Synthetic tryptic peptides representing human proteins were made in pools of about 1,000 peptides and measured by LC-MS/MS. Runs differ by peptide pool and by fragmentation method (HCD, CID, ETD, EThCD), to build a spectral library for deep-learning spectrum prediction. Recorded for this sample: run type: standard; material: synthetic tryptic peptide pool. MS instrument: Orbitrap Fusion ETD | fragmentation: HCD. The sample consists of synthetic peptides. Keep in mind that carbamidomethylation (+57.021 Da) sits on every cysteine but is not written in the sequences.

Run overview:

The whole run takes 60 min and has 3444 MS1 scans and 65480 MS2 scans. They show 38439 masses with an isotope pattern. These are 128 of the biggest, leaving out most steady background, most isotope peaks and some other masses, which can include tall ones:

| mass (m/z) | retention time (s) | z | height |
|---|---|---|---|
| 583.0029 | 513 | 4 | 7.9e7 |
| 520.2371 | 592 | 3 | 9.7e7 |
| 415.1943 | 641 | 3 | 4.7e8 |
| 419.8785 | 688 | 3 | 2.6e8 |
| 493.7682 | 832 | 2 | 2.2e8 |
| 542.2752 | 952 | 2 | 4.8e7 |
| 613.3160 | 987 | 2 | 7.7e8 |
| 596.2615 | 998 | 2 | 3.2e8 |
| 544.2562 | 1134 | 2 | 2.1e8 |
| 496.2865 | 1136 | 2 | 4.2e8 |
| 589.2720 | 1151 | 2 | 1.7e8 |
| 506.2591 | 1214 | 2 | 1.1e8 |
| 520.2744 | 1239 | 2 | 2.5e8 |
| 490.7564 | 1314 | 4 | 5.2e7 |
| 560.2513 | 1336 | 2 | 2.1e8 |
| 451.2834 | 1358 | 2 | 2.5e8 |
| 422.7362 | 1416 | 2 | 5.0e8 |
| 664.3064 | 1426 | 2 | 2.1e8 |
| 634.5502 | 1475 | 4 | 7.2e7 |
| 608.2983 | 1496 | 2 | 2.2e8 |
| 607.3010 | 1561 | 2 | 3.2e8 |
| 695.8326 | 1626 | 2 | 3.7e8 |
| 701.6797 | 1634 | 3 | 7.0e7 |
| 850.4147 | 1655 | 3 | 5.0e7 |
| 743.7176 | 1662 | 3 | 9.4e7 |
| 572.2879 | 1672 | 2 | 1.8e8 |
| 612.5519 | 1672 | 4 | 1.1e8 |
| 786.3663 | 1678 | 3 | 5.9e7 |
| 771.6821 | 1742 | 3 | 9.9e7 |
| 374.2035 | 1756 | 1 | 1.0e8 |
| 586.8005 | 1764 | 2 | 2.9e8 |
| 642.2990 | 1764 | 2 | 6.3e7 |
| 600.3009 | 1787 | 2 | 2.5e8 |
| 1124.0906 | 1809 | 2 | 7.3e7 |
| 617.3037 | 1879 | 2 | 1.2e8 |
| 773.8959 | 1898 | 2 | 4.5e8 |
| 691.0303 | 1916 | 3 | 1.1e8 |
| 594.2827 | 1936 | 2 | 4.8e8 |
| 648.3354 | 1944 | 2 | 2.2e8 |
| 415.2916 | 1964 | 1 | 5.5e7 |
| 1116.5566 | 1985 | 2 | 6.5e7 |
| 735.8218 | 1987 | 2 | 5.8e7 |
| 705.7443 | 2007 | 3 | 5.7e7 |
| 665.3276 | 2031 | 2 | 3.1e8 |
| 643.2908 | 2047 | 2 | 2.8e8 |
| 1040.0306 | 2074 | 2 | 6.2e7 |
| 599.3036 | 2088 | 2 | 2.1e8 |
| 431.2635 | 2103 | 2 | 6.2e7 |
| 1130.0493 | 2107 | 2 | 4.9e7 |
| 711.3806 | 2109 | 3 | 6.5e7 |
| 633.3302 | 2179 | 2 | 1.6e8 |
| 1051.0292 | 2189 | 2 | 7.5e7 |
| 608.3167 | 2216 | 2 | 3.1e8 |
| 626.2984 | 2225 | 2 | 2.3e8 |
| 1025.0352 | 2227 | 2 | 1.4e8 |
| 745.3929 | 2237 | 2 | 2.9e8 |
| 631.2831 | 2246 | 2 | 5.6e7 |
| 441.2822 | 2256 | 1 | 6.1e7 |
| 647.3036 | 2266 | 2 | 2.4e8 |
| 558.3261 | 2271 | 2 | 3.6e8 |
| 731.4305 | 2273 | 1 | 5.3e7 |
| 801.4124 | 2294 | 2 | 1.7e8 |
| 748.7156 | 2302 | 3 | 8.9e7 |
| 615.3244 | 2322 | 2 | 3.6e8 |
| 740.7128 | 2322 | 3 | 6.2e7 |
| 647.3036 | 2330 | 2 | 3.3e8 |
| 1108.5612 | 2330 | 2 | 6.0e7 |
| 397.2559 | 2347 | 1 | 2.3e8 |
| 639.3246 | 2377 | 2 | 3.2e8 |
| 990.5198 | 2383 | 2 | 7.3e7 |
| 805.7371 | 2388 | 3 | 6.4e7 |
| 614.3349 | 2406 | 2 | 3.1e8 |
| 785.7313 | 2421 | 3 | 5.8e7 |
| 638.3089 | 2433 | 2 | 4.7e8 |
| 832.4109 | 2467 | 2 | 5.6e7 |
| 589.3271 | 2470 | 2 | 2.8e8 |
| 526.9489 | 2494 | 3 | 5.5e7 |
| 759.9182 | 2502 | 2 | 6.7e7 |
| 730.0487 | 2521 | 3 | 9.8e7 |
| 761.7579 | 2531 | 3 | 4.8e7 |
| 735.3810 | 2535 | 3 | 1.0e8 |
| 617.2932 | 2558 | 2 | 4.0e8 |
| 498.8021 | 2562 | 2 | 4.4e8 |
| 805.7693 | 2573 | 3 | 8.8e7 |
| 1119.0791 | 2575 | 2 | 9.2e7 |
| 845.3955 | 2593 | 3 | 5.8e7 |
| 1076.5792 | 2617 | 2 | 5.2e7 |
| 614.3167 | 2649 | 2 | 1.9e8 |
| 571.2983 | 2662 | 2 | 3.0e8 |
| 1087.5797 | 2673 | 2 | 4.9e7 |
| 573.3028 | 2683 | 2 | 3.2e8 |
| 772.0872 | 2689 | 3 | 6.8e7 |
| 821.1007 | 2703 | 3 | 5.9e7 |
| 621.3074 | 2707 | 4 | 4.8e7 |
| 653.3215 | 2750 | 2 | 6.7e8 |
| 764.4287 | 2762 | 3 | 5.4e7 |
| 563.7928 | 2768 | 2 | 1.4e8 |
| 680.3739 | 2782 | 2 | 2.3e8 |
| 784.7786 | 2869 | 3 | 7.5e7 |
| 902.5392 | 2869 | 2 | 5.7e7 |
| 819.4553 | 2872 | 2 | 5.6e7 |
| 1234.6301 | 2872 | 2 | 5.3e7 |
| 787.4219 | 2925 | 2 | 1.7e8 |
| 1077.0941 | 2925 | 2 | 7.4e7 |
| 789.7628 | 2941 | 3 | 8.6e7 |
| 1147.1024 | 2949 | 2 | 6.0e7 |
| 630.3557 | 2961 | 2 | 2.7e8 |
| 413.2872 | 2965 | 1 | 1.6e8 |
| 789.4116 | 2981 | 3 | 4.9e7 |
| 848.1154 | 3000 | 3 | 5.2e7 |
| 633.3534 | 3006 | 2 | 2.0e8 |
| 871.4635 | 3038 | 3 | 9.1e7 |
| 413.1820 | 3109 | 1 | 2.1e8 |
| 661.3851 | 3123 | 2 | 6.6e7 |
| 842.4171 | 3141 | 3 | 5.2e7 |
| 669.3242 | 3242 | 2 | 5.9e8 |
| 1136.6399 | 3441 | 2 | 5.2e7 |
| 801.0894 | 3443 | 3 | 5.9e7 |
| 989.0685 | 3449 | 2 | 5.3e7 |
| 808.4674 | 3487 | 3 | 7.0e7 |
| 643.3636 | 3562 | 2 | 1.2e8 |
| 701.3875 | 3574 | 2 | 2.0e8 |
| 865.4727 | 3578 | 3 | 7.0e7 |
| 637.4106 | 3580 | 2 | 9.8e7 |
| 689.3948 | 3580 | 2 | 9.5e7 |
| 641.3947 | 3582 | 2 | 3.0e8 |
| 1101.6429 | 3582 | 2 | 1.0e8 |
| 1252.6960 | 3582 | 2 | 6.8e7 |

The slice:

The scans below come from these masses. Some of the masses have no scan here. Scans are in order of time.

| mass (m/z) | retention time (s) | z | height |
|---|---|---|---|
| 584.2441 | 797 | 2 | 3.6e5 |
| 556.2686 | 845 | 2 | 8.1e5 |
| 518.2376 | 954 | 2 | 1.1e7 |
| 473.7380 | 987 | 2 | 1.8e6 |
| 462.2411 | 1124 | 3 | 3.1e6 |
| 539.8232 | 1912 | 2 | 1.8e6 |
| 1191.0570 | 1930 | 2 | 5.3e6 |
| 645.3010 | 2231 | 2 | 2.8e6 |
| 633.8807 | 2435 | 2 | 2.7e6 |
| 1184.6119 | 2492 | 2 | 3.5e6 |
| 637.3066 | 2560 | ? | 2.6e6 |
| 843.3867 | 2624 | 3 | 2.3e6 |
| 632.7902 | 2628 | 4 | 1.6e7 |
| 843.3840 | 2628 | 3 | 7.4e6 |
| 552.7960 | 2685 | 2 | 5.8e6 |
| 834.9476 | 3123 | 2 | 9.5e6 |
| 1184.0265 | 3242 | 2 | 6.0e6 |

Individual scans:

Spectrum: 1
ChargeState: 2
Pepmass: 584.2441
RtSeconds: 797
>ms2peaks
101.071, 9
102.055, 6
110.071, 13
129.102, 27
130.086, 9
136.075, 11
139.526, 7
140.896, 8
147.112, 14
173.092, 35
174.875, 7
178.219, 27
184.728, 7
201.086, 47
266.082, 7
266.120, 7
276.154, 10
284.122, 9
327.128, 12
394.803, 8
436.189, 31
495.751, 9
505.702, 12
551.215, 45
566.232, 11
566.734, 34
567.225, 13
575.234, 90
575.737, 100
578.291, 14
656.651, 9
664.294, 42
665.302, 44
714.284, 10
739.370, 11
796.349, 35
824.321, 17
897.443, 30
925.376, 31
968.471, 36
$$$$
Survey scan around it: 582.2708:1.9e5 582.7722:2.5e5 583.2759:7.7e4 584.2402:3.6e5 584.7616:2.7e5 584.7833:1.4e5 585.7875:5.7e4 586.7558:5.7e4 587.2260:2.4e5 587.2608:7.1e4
Peptide candidates:
* QNTCLDCEK (secure, 99%)
Peak annotations: 101.071 = a1 | 102.055 = imm(E) | 129.102 = y1-H2O | 130.086 = y1-NH3 | 147.112 = y1 | 276.154 = y2 | 327.128 = b3-NH3 | 436.189 = y3 | 551.215 = y4 | 575.234 = precursor-H2O++ | 575.737 = precursor-NH3++ | 664.294 = y5 | 714.284 = b6-H2O | 824.321 = y6 | 925.376 = y7

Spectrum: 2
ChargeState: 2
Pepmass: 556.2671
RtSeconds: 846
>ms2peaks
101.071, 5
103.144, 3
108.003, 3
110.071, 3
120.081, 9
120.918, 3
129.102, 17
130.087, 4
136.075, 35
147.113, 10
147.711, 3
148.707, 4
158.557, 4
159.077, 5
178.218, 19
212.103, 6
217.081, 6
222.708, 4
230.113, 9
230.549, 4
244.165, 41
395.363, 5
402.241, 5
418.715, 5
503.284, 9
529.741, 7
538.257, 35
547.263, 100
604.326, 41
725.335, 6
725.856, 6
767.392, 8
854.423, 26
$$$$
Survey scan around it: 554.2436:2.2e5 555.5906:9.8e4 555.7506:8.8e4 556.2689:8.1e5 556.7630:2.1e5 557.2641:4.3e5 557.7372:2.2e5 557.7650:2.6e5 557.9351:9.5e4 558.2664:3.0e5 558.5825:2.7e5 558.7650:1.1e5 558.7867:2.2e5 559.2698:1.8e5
Peptide candidates:
* QESYTTGTPK (secure, 99%)
Peak annotations: 101.071 = a1 | 129.102 = y1-H2O | 130.087 = y1-NH3 | 136.075 = imm(Y) | 147.113 = y1 | 159.077 = int. TG | 217.081 = int. ES | 230.113 = a2 | 244.165 = y2 | 418.715 = y8-H2O++ | 503.284 = y5 | 547.263 = precursor-H2O++ | 604.326 = y6 | 767.392 = y7 | 854.423 = y8

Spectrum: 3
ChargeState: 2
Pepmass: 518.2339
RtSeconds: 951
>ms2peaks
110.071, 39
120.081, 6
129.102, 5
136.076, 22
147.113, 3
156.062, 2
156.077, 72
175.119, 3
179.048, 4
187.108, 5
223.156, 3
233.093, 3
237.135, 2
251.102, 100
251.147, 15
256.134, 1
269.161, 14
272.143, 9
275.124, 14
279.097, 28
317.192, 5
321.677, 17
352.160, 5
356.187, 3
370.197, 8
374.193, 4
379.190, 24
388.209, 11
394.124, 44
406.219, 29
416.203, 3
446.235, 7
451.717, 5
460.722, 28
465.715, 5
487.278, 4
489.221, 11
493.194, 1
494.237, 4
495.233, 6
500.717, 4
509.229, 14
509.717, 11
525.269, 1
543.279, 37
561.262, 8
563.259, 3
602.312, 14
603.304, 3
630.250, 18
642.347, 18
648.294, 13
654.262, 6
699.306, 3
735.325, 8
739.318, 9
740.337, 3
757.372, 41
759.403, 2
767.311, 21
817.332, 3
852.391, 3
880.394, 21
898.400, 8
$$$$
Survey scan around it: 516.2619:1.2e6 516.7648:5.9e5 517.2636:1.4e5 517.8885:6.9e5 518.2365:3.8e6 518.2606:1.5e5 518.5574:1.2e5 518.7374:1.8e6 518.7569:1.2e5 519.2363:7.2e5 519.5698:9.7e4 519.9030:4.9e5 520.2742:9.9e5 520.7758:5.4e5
Peptide candidates:
* DYDVHHLH (secure, 99%)
Peak annotations: 110.071 = imm(H) | 136.076 = imm(Y) | 156.077 = y1 | 237.135 = int. VH | 251.102 = a2 | 251.147 = y2-H2O | 269.161 = y2 | 272.143 = y4++ | 275.124 = int. HH | 279.097 = b2 | 321.677 = y5++ | 352.160 = int. DVH | 374.193 = int. VHH | 379.190 = y6++ | 388.209 = y3-H2O | 394.124 = b3 | 406.219 = y3 | 451.717 = y7-H2O++ | 460.722 = y7++ | 487.278 = int. VHHL | 489.221 = int. DVHH | 493.194 = b4 | 509.229 = precursor-H2O++ | 509.717 = precursor-NH3++ | 525.269 = y4-H2O | 543.279 = y4 | 630.250 = b5 | 642.347 = y5 | 739.318 = a6 | 757.372 = y6 | 767.311 = b6 | 852.391 = a7 | 880.394 = b7

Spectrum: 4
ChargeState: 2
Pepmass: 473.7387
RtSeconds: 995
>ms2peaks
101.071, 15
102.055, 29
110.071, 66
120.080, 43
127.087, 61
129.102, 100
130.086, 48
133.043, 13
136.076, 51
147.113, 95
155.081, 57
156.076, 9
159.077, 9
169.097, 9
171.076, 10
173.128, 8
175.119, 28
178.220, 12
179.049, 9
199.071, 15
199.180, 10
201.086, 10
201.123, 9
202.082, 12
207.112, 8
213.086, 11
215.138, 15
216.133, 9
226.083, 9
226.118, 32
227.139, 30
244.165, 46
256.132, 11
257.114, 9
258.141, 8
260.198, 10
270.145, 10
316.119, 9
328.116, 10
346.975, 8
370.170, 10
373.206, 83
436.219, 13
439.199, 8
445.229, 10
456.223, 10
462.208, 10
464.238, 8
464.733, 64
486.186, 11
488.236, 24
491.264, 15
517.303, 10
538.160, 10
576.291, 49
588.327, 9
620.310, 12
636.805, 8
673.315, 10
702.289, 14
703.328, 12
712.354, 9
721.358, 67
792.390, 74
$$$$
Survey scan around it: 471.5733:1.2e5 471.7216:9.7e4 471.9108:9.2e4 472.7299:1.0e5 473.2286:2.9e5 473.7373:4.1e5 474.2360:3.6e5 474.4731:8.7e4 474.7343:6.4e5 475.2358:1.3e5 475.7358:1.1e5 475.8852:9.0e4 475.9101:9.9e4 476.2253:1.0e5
Peptide candidates:
* GPATEACLK (secure, 99%)
Peak annotations: 102.055 = imm(E) | 127.087 = a2 | 129.102 = y1-H2O | 130.086 = y1-NH3 | 133.043 = imm(C(cam)) | 147.113 = y1 | 155.081 = b2 | 226.118 = b3 | 260.198 = y2 | 270.145 = int. PAT | 436.219 = y8-H2O++ | 445.229 = y8++ | 464.733 = precursor-H2O++ | 491.264 = y4 | 620.310 = y5 | 721.358 = y6 | 792.390 = y7

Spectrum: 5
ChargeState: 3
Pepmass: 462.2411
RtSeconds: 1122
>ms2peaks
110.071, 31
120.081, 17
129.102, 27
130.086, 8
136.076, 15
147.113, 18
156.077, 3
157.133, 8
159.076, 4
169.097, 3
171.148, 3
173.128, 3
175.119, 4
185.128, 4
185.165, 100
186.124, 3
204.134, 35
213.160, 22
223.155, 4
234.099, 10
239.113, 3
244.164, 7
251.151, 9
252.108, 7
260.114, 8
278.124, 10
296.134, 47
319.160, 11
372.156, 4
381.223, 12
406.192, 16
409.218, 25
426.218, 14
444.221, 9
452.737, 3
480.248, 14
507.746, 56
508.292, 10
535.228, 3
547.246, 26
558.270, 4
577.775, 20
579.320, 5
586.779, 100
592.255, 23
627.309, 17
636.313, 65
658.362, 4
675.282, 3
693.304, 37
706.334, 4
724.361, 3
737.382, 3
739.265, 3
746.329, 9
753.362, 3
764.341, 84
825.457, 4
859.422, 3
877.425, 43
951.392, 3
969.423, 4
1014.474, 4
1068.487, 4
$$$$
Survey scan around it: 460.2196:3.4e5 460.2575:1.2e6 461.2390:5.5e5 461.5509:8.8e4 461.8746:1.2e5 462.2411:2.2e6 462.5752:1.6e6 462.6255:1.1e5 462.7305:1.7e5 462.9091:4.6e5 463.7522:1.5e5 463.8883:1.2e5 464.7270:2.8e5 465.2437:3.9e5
Peptide candidates:
* LVGTHLATGESDGK (secure, 99%)
Peak annotations: 110.071 = imm(H) | 129.102 = y1-H2O | 130.086 = y1-NH3 | 147.113 = y1 | 157.133 = int. LA-CO | 159.076 = int. GT | 185.128 = int. LA | 185.165 = a2 | 186.124 = y2-H2O | 204.134 = y2 | 213.160 = b2 | 223.155 = int. HL-CO | 239.113 = int. TH | 251.151 = int. HL | 278.124 = int. GTH-H2O | 296.134 = int. GTH | 319.160 = y3 | 406.192 = y4 | 409.218 = int. GTHL | 507.746 = y10++ | 508.292 = b5 | 558.270 = y11++ | 577.775 = y12-H2O++ | 586.779 = y12++ | 592.255 = y6 | 627.309 = y13-H2O++ | 636.313 = y13++ | 693.304 = y7 | 746.329 = y8-H2O | 764.341 = y8 | 859.422 = y9-H2O | 877.425 = y9 | 1014.474 = y10

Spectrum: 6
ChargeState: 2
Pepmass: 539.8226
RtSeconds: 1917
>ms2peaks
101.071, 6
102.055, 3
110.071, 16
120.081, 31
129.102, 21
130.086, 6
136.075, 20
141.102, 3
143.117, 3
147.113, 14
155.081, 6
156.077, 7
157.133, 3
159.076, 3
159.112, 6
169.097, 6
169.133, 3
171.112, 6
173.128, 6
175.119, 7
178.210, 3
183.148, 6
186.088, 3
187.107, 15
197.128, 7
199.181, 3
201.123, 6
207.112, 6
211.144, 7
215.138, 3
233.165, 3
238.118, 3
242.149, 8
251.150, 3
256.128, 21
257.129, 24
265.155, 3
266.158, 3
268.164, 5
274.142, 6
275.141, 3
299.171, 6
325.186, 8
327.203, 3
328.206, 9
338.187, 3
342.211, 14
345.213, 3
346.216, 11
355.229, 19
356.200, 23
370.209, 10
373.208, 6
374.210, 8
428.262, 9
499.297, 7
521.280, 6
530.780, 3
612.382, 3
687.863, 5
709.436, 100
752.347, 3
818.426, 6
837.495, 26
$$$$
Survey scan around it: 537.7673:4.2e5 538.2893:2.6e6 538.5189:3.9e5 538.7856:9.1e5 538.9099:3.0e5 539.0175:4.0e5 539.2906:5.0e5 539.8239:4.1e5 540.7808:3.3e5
Peptide candidates:
* GALGAPLAPGVR (secure, 99%)
Peak annotations: 101.071 = a2 | 175.119 = y1 | 242.149 = b3 | 299.171 = b4 | 325.186 = int. APGV | 342.211 = a5 | 370.209 = b5 | 428.262 = y4 | 499.297 = y5 | 612.382 = y6 | 709.436 = y7 | 837.495 = y9

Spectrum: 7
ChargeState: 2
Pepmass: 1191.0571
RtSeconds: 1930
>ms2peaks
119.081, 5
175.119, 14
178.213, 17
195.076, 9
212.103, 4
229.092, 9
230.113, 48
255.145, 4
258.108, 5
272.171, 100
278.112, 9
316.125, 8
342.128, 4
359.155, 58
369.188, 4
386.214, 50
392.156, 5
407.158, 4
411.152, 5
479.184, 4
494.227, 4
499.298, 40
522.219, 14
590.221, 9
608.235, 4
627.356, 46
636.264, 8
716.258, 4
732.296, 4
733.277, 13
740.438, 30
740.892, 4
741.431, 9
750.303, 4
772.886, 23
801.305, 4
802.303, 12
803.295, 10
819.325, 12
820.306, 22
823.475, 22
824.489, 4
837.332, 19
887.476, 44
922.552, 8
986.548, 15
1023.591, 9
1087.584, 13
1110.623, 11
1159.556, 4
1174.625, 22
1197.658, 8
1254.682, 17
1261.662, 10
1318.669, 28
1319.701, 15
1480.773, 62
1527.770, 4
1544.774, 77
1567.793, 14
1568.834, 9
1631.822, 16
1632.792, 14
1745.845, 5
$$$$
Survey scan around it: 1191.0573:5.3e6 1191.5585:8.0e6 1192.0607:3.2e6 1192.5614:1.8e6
Peptide candidates:
* TQEYNNSPEGSSTVM(ox)LQLNPR (secure, 99%)
Peak annotations: 175.119 = y1 | 212.103 = b2-H2O | 229.092 = int. NN | 230.113 = b2 | 255.145 = y2-NH3 | 258.108 = int. QE | 272.171 = y2 | 278.112 = int. YN | 316.125 = int. NNS | 342.128 = b3-NH3 | 359.155 = b3 | 369.188 = y3-NH3 | 386.214 = y3 | 392.156 = int. YNN | 407.158 = int. EYN | 479.184 = int. YNNS | 494.227 = a4 | 499.298 = y4 | 522.219 = b4 | 627.356 = y5 | 636.264 = b5 | 732.296 = b6-H2O | 733.277 = b6-NH3 | 740.438 = y6 | 740.892 = y14-CH4SO++ | 741.431 = y6 iso1 | 750.303 = b6 | 772.886 = y14++ | 819.325 = b7-H2O | 820.306 = b7-NH3 | 823.475 = y7-CH4SO | 824.489 = y7-CH4SO iso1 | 837.332 = b7 | 887.476 = y7 | 922.552 = y8-CH4SO | 986.548 = y8 | 1023.591 = y9-CH4SO | 1087.584 = y9 | 1110.623 = y10-CH4SO | 1174.625 = y10 | 1197.658 = y11-CH4SO | 1254.682 = y12-CH4SO | 1261.662 = y11 | 1318.669 = y12 | 1480.773 = y14-CH4SO | 1544.774 = y14 | 1567.793 = y15-CH4SO | 1745.845 = y16

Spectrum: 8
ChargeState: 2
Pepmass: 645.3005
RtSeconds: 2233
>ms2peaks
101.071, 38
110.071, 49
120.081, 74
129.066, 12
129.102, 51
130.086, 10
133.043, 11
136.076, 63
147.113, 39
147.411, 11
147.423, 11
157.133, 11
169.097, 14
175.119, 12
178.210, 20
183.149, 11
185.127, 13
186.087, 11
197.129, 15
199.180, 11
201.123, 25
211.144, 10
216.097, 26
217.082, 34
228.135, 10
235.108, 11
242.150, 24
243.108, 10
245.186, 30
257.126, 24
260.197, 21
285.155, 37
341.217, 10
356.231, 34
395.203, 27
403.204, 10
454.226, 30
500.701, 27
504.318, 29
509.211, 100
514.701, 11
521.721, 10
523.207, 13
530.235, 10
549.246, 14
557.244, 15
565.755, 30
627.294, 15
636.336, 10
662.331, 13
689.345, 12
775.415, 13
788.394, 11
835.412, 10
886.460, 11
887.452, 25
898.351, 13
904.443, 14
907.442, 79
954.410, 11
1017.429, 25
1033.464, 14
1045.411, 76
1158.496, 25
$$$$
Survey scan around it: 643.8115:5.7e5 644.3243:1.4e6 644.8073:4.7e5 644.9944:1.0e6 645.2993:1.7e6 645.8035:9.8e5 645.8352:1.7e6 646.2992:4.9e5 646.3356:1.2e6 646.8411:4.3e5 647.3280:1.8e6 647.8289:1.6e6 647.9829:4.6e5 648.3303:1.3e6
Peptide candidates:
* AGQESQHCFLL (secure, 99%)
Peak annotations: 101.071 = a2 | 110.071 = imm(H) | 120.081 = imm(F) | 129.066 = b2 | 133.043 = imm(C(cam)) | 245.186 = y2 | 257.126 = b3 | 514.701 = b9-NH3++ | 523.207 = b9++ | 689.345 = y5 | 898.351 = b8 | 904.443 = y7 | 1017.429 = a9 | 1033.464 = y8 | 1045.411 = b9 | 1158.496 = b10

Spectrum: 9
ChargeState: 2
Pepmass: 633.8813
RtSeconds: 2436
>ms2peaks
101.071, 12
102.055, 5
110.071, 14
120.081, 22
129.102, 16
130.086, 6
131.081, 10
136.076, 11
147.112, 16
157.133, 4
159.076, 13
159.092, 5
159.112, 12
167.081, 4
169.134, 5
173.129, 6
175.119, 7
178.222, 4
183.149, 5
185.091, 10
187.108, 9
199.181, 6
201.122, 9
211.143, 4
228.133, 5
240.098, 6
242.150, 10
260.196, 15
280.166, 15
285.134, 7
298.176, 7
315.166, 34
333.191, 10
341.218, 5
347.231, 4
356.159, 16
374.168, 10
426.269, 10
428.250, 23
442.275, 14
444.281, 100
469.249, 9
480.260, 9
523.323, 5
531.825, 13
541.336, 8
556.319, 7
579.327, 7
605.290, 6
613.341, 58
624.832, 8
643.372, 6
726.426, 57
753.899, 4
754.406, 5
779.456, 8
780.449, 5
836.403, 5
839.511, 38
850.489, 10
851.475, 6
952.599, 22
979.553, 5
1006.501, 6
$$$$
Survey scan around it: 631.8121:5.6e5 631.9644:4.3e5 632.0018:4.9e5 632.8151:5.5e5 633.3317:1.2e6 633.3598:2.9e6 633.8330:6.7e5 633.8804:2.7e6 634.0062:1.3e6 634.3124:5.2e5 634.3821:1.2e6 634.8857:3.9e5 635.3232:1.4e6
Peptide candidates:
* SVQLILGNPGLR (secure, 99%)
Peak annotations: 101.071 = imm(Q) | 159.112 = a2 | 175.119 = y1 | 187.108 = b2 | 315.166 = b3 | 341.218 = int. VQL | 428.250 = b4 | 442.275 = y4 | 523.323 = b5-H2O | 541.336 = b5 | 556.319 = y5 | 613.341 = y6 | 726.426 = y7 | 839.511 = y8 | 952.599 = y9 | 979.553 = b10

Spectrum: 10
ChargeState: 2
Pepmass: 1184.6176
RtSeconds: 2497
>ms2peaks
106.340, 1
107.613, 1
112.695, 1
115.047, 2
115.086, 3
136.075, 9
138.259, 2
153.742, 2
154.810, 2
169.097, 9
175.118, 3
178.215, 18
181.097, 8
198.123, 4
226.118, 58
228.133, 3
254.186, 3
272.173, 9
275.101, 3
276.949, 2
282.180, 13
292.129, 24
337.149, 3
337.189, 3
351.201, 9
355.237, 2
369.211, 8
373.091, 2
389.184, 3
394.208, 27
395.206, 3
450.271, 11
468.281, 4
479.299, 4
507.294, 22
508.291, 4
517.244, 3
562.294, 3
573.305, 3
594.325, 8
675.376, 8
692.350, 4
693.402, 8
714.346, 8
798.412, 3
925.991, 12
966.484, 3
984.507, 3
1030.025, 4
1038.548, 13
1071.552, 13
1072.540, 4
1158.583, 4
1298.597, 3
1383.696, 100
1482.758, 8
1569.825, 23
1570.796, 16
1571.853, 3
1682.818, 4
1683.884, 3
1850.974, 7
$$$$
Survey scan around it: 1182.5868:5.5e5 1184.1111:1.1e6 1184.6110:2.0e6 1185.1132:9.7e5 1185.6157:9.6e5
Peptide candidates: no peptide assigned

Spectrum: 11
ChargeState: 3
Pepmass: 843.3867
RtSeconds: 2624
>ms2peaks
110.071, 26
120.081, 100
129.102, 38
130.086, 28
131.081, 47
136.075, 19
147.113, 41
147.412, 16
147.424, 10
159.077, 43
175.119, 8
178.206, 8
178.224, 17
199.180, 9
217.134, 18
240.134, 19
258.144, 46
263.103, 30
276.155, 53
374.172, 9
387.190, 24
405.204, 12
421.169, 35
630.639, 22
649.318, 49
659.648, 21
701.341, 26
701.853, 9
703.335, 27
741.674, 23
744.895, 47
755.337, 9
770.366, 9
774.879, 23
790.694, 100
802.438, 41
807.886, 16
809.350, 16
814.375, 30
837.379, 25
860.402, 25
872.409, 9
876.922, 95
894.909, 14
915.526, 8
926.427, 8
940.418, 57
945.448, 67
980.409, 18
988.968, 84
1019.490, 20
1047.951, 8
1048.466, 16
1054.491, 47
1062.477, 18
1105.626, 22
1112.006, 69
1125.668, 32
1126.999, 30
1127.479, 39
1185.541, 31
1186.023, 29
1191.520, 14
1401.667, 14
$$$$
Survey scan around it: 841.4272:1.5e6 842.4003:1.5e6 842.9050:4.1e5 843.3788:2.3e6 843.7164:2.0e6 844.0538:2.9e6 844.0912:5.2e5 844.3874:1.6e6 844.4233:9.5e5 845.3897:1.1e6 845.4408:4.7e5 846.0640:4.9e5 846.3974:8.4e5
Peptide candidates:
* SAFDMSHGFFPREPICPFEEK (secure, 99%)
Peak annotations: 110.071 = imm(H) | 120.081 = imm(F) | 129.102 = y1-H2O | 130.086 = y1-NH3 | 131.081 = a2 | 147.113 = y1 | 159.077 = b2 | 258.144 = y2-H2O | 263.103 = int. FD | 276.155 = y2 | 374.172 = int. PFE | 387.190 = y3-H2O | 405.204 = y3 | 421.169 = b4 | 649.318 = y5 | 701.341 = y11++ | 701.853 = y11++ iso1 | 741.674 = y18+++ | 755.337 = b13++ | 774.879 = y12++ | 790.694 = y19+++ | 809.350 = y6 | 814.375 = y20+++ | 837.379 = precursor-H2O+++ | 860.402 = b15++ | 876.922 = y14++ | 940.418 = b16++ | 945.448 = y15++ | 1019.490 = y8 | 1054.491 = y17++ | 1062.477 = b18++ | 1112.006 = y18++ | 1126.999 = b19++ | 1185.541 = y19++ | 1186.023 = y19++ iso1 | 1191.520 = b20++ | 1401.667 = y11

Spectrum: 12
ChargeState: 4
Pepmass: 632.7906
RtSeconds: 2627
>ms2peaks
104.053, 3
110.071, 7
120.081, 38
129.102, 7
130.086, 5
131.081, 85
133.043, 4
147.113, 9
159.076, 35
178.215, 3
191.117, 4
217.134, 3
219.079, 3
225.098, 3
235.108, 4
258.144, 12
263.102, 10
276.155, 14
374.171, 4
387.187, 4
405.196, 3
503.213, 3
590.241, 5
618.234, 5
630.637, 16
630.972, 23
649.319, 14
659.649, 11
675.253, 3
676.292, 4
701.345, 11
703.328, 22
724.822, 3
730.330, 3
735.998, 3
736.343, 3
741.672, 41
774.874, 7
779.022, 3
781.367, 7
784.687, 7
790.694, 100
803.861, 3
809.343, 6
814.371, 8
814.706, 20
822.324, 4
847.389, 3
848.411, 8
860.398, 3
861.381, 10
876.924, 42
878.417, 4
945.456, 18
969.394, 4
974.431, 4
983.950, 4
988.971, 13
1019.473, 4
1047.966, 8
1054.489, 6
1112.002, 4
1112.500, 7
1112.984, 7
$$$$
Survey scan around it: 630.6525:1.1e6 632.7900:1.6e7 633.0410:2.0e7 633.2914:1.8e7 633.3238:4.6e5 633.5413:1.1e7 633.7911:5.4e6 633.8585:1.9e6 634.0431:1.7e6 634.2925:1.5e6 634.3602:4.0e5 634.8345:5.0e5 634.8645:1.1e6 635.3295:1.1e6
Same neutral mass as scan 11, at another charge and at about the same time. Shared peaks include that scan's y12++, y14++, y15++, y17++, y18++, y18+++, y19+++ and y20+++.
Peptide candidates:
* SAFDMSHGFFPREPICPFEEK (secure, 99%)
Peak annotations: 104.053 = imm(M) | 110.071 = imm(H) | 120.081 = imm(F) | 129.102 = y1-H2O | 130.086 = y1-NH3 | 131.081 = a2 | 133.043 = imm(C(cam)) | 147.113 = y1 | 159.076 = b2 | 219.079 = int. MS | 225.098 = int. SH | 235.108 = int. FD-CO | 258.144 = y2-H2O | 263.102 = int. FD | 276.155 = y2 | 374.171 = int. PFE | 387.187 = y3-H2O | 405.196 = y3 | 503.213 = int. PFEE | 630.637 = y15+++ | 630.972 = y15+++ iso1 | 649.319 = y5 | 701.345 = y11++ | 703.328 = y17+++ | 741.672 = y18+++ | 774.874 = y12++ | 790.694 = y19+++ | 803.861 = b14++ | 809.343 = y6 | 814.371 = y20+++ | 814.706 = y20+++ iso1 | 848.411 = y13++ | 860.398 = b15++ | 876.924 = y14++ | 945.456 = y15++ | 1054.489 = y17++ | 1112.002 = y18++ | 1112.500 = y18++ iso1 | 1112.984 = y18++ iso2

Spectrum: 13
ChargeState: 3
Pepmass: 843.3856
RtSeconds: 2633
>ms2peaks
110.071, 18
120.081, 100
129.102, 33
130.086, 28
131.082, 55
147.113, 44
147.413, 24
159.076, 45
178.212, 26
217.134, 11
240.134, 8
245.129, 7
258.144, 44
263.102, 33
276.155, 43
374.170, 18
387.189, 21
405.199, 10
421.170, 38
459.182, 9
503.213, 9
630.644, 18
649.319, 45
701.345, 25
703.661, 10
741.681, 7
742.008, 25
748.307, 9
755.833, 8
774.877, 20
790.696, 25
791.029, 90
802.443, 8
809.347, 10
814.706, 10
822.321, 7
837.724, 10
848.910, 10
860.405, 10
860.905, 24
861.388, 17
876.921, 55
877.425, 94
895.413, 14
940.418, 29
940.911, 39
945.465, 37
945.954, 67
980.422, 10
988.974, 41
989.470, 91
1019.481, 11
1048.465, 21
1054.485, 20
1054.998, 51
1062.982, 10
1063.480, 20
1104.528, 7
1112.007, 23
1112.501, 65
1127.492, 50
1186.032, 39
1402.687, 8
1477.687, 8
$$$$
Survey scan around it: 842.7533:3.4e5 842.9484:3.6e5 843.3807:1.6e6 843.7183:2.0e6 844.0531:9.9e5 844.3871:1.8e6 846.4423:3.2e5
The same neutral mass as scan 12, in a different charge state and at about the same time. Recurring here: scan 12's y11++, y12++, y14++, y15++, y17++, y18++, y18+++ and y19+++.
Peptide candidates:
* SAFDMSHGFFPREPICPFEEK (secure, 99%)
Peak annotations: 110.071 = imm(H) | 120.081 = imm(F) | 129.102 = y1-H2O | 130.086 = y1-NH3 | 131.082 = a2 | 147.113 = y1 | 159.076 = b2 | 217.134 = int. FP-CO | 245.129 = int. FP | 258.144 = y2-H2O | 263.102 = int. FD | 276.155 = y2 | 374.170 = int. PFE | 387.189 = y3-H2O | 405.199 = y3 | 421.170 = b4 | 503.213 = int. PFEE | 649.319 = y5 | 701.345 = y11++ | 741.681 = y18+++ | 774.877 = y12++ | 790.696 = y19+++ | 809.347 = y6 | 837.724 = precursor-NH3+++ | 860.405 = b15++ | 876.921 = y14++ | 877.425 = y14++ iso1 | 940.418 = b16++ | 940.911 = b16++ iso1 | 945.465 = y15++ | 945.954 = y15++ iso1 | 1019.481 = y8 | 1054.485 = y17++ | 1112.007 = y18++

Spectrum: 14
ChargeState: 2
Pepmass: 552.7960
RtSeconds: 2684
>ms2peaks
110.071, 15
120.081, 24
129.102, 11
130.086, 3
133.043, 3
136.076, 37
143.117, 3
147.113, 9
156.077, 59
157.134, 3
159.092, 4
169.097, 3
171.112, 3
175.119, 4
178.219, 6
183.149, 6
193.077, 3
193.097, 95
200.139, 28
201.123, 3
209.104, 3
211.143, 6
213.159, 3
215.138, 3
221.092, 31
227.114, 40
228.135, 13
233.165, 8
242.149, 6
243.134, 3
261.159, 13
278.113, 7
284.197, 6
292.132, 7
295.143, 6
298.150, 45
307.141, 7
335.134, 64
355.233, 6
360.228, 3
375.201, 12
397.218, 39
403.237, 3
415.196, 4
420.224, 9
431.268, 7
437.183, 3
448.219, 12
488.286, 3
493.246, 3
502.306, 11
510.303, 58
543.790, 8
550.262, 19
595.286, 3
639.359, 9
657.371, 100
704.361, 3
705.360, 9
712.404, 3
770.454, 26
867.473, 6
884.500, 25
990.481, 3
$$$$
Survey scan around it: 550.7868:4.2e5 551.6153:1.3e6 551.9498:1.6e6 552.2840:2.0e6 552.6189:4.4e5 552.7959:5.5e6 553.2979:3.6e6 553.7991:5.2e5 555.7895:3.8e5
Peptide candidates:
* GYNLFLVAAH (secure, 99%)
Peak annotations: 110.071 = imm(H) | 120.081 = imm(F) | 136.076 = imm(Y) | 143.117 = int. VA-CO | 156.077 = y1 | 171.112 = int. VA | 193.097 = a2 | 200.139 = int. NL-CO | 209.104 = y2-H2O | 213.159 = int. LV | 221.092 = b2 | 227.114 = y2 | 228.135 = int. NL | 233.165 = int. LF-CO | 242.149 = int. VAA | 261.159 = int. LF | 278.113 = int. YN | 284.197 = int. LVA | 298.150 = y3 | 307.141 = a3 | 335.134 = b3 | 355.233 = int. LVAA | 360.228 = int. FLV | 375.201 = int. NLF | 397.218 = y4 | 420.224 = a4 | 431.268 = int. FLVA | 448.219 = b4 | 488.286 = int. NLFL | 510.303 = y5 | 543.790 = precursor-H2O++ | 595.286 = b5 | 657.371 = y6 | 770.454 = y7 | 867.473 = y8-NH3 | 884.500 = y8

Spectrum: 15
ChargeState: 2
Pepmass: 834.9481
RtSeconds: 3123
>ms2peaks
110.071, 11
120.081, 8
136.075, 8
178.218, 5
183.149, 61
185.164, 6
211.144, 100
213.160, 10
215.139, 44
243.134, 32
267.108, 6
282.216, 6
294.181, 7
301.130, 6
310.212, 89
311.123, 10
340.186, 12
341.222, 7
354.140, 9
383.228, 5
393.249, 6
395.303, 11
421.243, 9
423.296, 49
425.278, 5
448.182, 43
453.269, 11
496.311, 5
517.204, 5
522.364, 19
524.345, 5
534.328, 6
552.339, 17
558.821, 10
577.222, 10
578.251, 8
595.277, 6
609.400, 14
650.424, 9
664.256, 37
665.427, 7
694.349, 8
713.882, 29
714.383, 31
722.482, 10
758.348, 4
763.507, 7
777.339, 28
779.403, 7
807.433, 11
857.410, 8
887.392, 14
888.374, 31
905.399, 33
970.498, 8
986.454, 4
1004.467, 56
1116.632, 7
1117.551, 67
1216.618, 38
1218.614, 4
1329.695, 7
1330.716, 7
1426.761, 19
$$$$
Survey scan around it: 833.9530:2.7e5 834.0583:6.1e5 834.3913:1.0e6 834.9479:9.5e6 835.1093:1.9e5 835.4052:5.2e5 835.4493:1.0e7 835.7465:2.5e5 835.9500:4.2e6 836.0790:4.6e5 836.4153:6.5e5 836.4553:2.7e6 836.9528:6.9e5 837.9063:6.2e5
Peptide candidates:
* LEPLVLVQLSEHYE (secure, 99%)
Peak annotations: 110.071 = imm(H) | 136.075 = imm(Y) | 183.149 = int. PL-CO | 185.164 = int. LV-CO | 211.144 = int. PL | 213.160 = int. LV | 215.139 = a2 | 243.134 = b2 | 267.108 = int. EH | 301.130 = int. HY | 310.212 = int. PLV | 311.123 = y2 | 340.186 = b3 | 341.222 = int. LVQ | 354.140 = int. SEH | 423.296 = int. PLVL | 425.278 = a4 | 448.182 = y3 | 453.269 = b4 | 517.204 = int. SEHY | 522.364 = int. PLVLV | 524.345 = a5 | 534.328 = b5-H2O | 552.339 = b5 | 577.222 = y4 | 650.424 = int. PLVLVQ | 664.256 = y5 | 665.427 = b6 | 713.882 = y12++ | 714.383 = y12++ iso1 | 777.339 = y6 | 887.392 = y7-H2O | 888.374 = y7-NH3 | 905.399 = y7 | 986.454 = y8-H2O | 1004.467 = y8 | 1117.551 = y9 | 1216.618 = y10 | 1329.695 = y11 | 1330.716 = y11 iso1 | 1426.761 = y12

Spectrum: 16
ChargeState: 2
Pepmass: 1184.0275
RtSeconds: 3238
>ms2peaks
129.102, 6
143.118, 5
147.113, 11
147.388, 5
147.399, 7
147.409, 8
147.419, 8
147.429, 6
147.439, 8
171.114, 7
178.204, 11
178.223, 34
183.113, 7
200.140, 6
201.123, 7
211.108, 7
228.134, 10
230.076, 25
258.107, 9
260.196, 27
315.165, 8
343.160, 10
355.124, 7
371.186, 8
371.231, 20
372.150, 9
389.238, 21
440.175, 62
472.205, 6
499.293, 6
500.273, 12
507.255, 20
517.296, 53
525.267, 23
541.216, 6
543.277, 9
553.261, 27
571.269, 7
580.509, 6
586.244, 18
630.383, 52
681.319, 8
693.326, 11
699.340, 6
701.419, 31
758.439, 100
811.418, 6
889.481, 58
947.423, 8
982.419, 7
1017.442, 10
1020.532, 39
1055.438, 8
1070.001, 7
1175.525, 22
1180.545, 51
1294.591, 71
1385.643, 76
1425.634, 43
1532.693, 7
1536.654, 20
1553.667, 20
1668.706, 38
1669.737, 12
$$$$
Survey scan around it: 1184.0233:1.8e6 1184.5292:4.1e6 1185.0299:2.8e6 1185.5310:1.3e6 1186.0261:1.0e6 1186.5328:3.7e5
Peptide candidates:
* EVGDGLQDQMNCMMGALQELK (secure, 99%)
Peak annotations: 129.102 = y1-H2O | 143.118 = int. GL-CO | 147.113 = y1 | 171.114 = int. GL | 201.123 = a2 | 211.108 = b2-H2O | 230.076 = int. GDG | 258.107 = int. QE | 260.196 = y2 | 343.160 = int. GDGL | 371.186 = int. LQE | 371.231 = y3-H2O | 372.150 = int. QDQ | 389.238 = y3 | 440.175 = b5-H2O | 499.293 = y4-H2O | 500.273 = y4-NH3 | 517.296 = y4 | 543.277 = a6 | 553.261 = b6-H2O | 571.269 = b6 | 630.383 = y5 | 681.319 = b7-H2O | 699.340 = b7 | 701.419 = y6 | 758.439 = y7 | 889.481 = y8 | 1020.532 = y9 | 1055.438 = b10-H2O | 1175.525 = precursor-NH3++ | 1180.545 = y10 | 1294.591 = y11 | 1425.634 = y12 | 1536.654 = y13-NH3 | 1553.667 = y13 | 1668.706 = y14 | 1669.737 = y14 iso1

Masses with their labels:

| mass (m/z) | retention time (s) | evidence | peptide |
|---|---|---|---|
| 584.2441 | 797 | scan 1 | QNTCLDCEK |
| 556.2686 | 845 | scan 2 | QESYTTGTPK |
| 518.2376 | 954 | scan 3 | DYDVHHLH |
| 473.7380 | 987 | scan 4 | GPATEACLK |
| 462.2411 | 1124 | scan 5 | LVGTHLATGESDGK |
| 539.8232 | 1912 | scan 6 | GALGAPLAPGVR |
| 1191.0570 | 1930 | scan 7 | TQEYNNSPEGSSTVM(ox)LQLNPR |
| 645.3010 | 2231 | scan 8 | AGQESQHCFLL |
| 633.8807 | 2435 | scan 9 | SVQLILGNPGLR |
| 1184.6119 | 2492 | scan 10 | unlabelled |
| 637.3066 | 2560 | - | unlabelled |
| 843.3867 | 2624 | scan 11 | SAFDMSHGFFPREPICPFEEK |
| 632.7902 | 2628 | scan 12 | SAFDMSHGFFPREPICPFEEK |
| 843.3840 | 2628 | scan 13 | SAFDMSHGFFPREPICPFEEK |
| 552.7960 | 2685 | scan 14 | GYNLFLVAAH |
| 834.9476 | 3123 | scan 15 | LEPLVLVQLSEHYE |
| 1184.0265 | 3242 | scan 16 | EVGDGLQDQMNCMMGALQELK |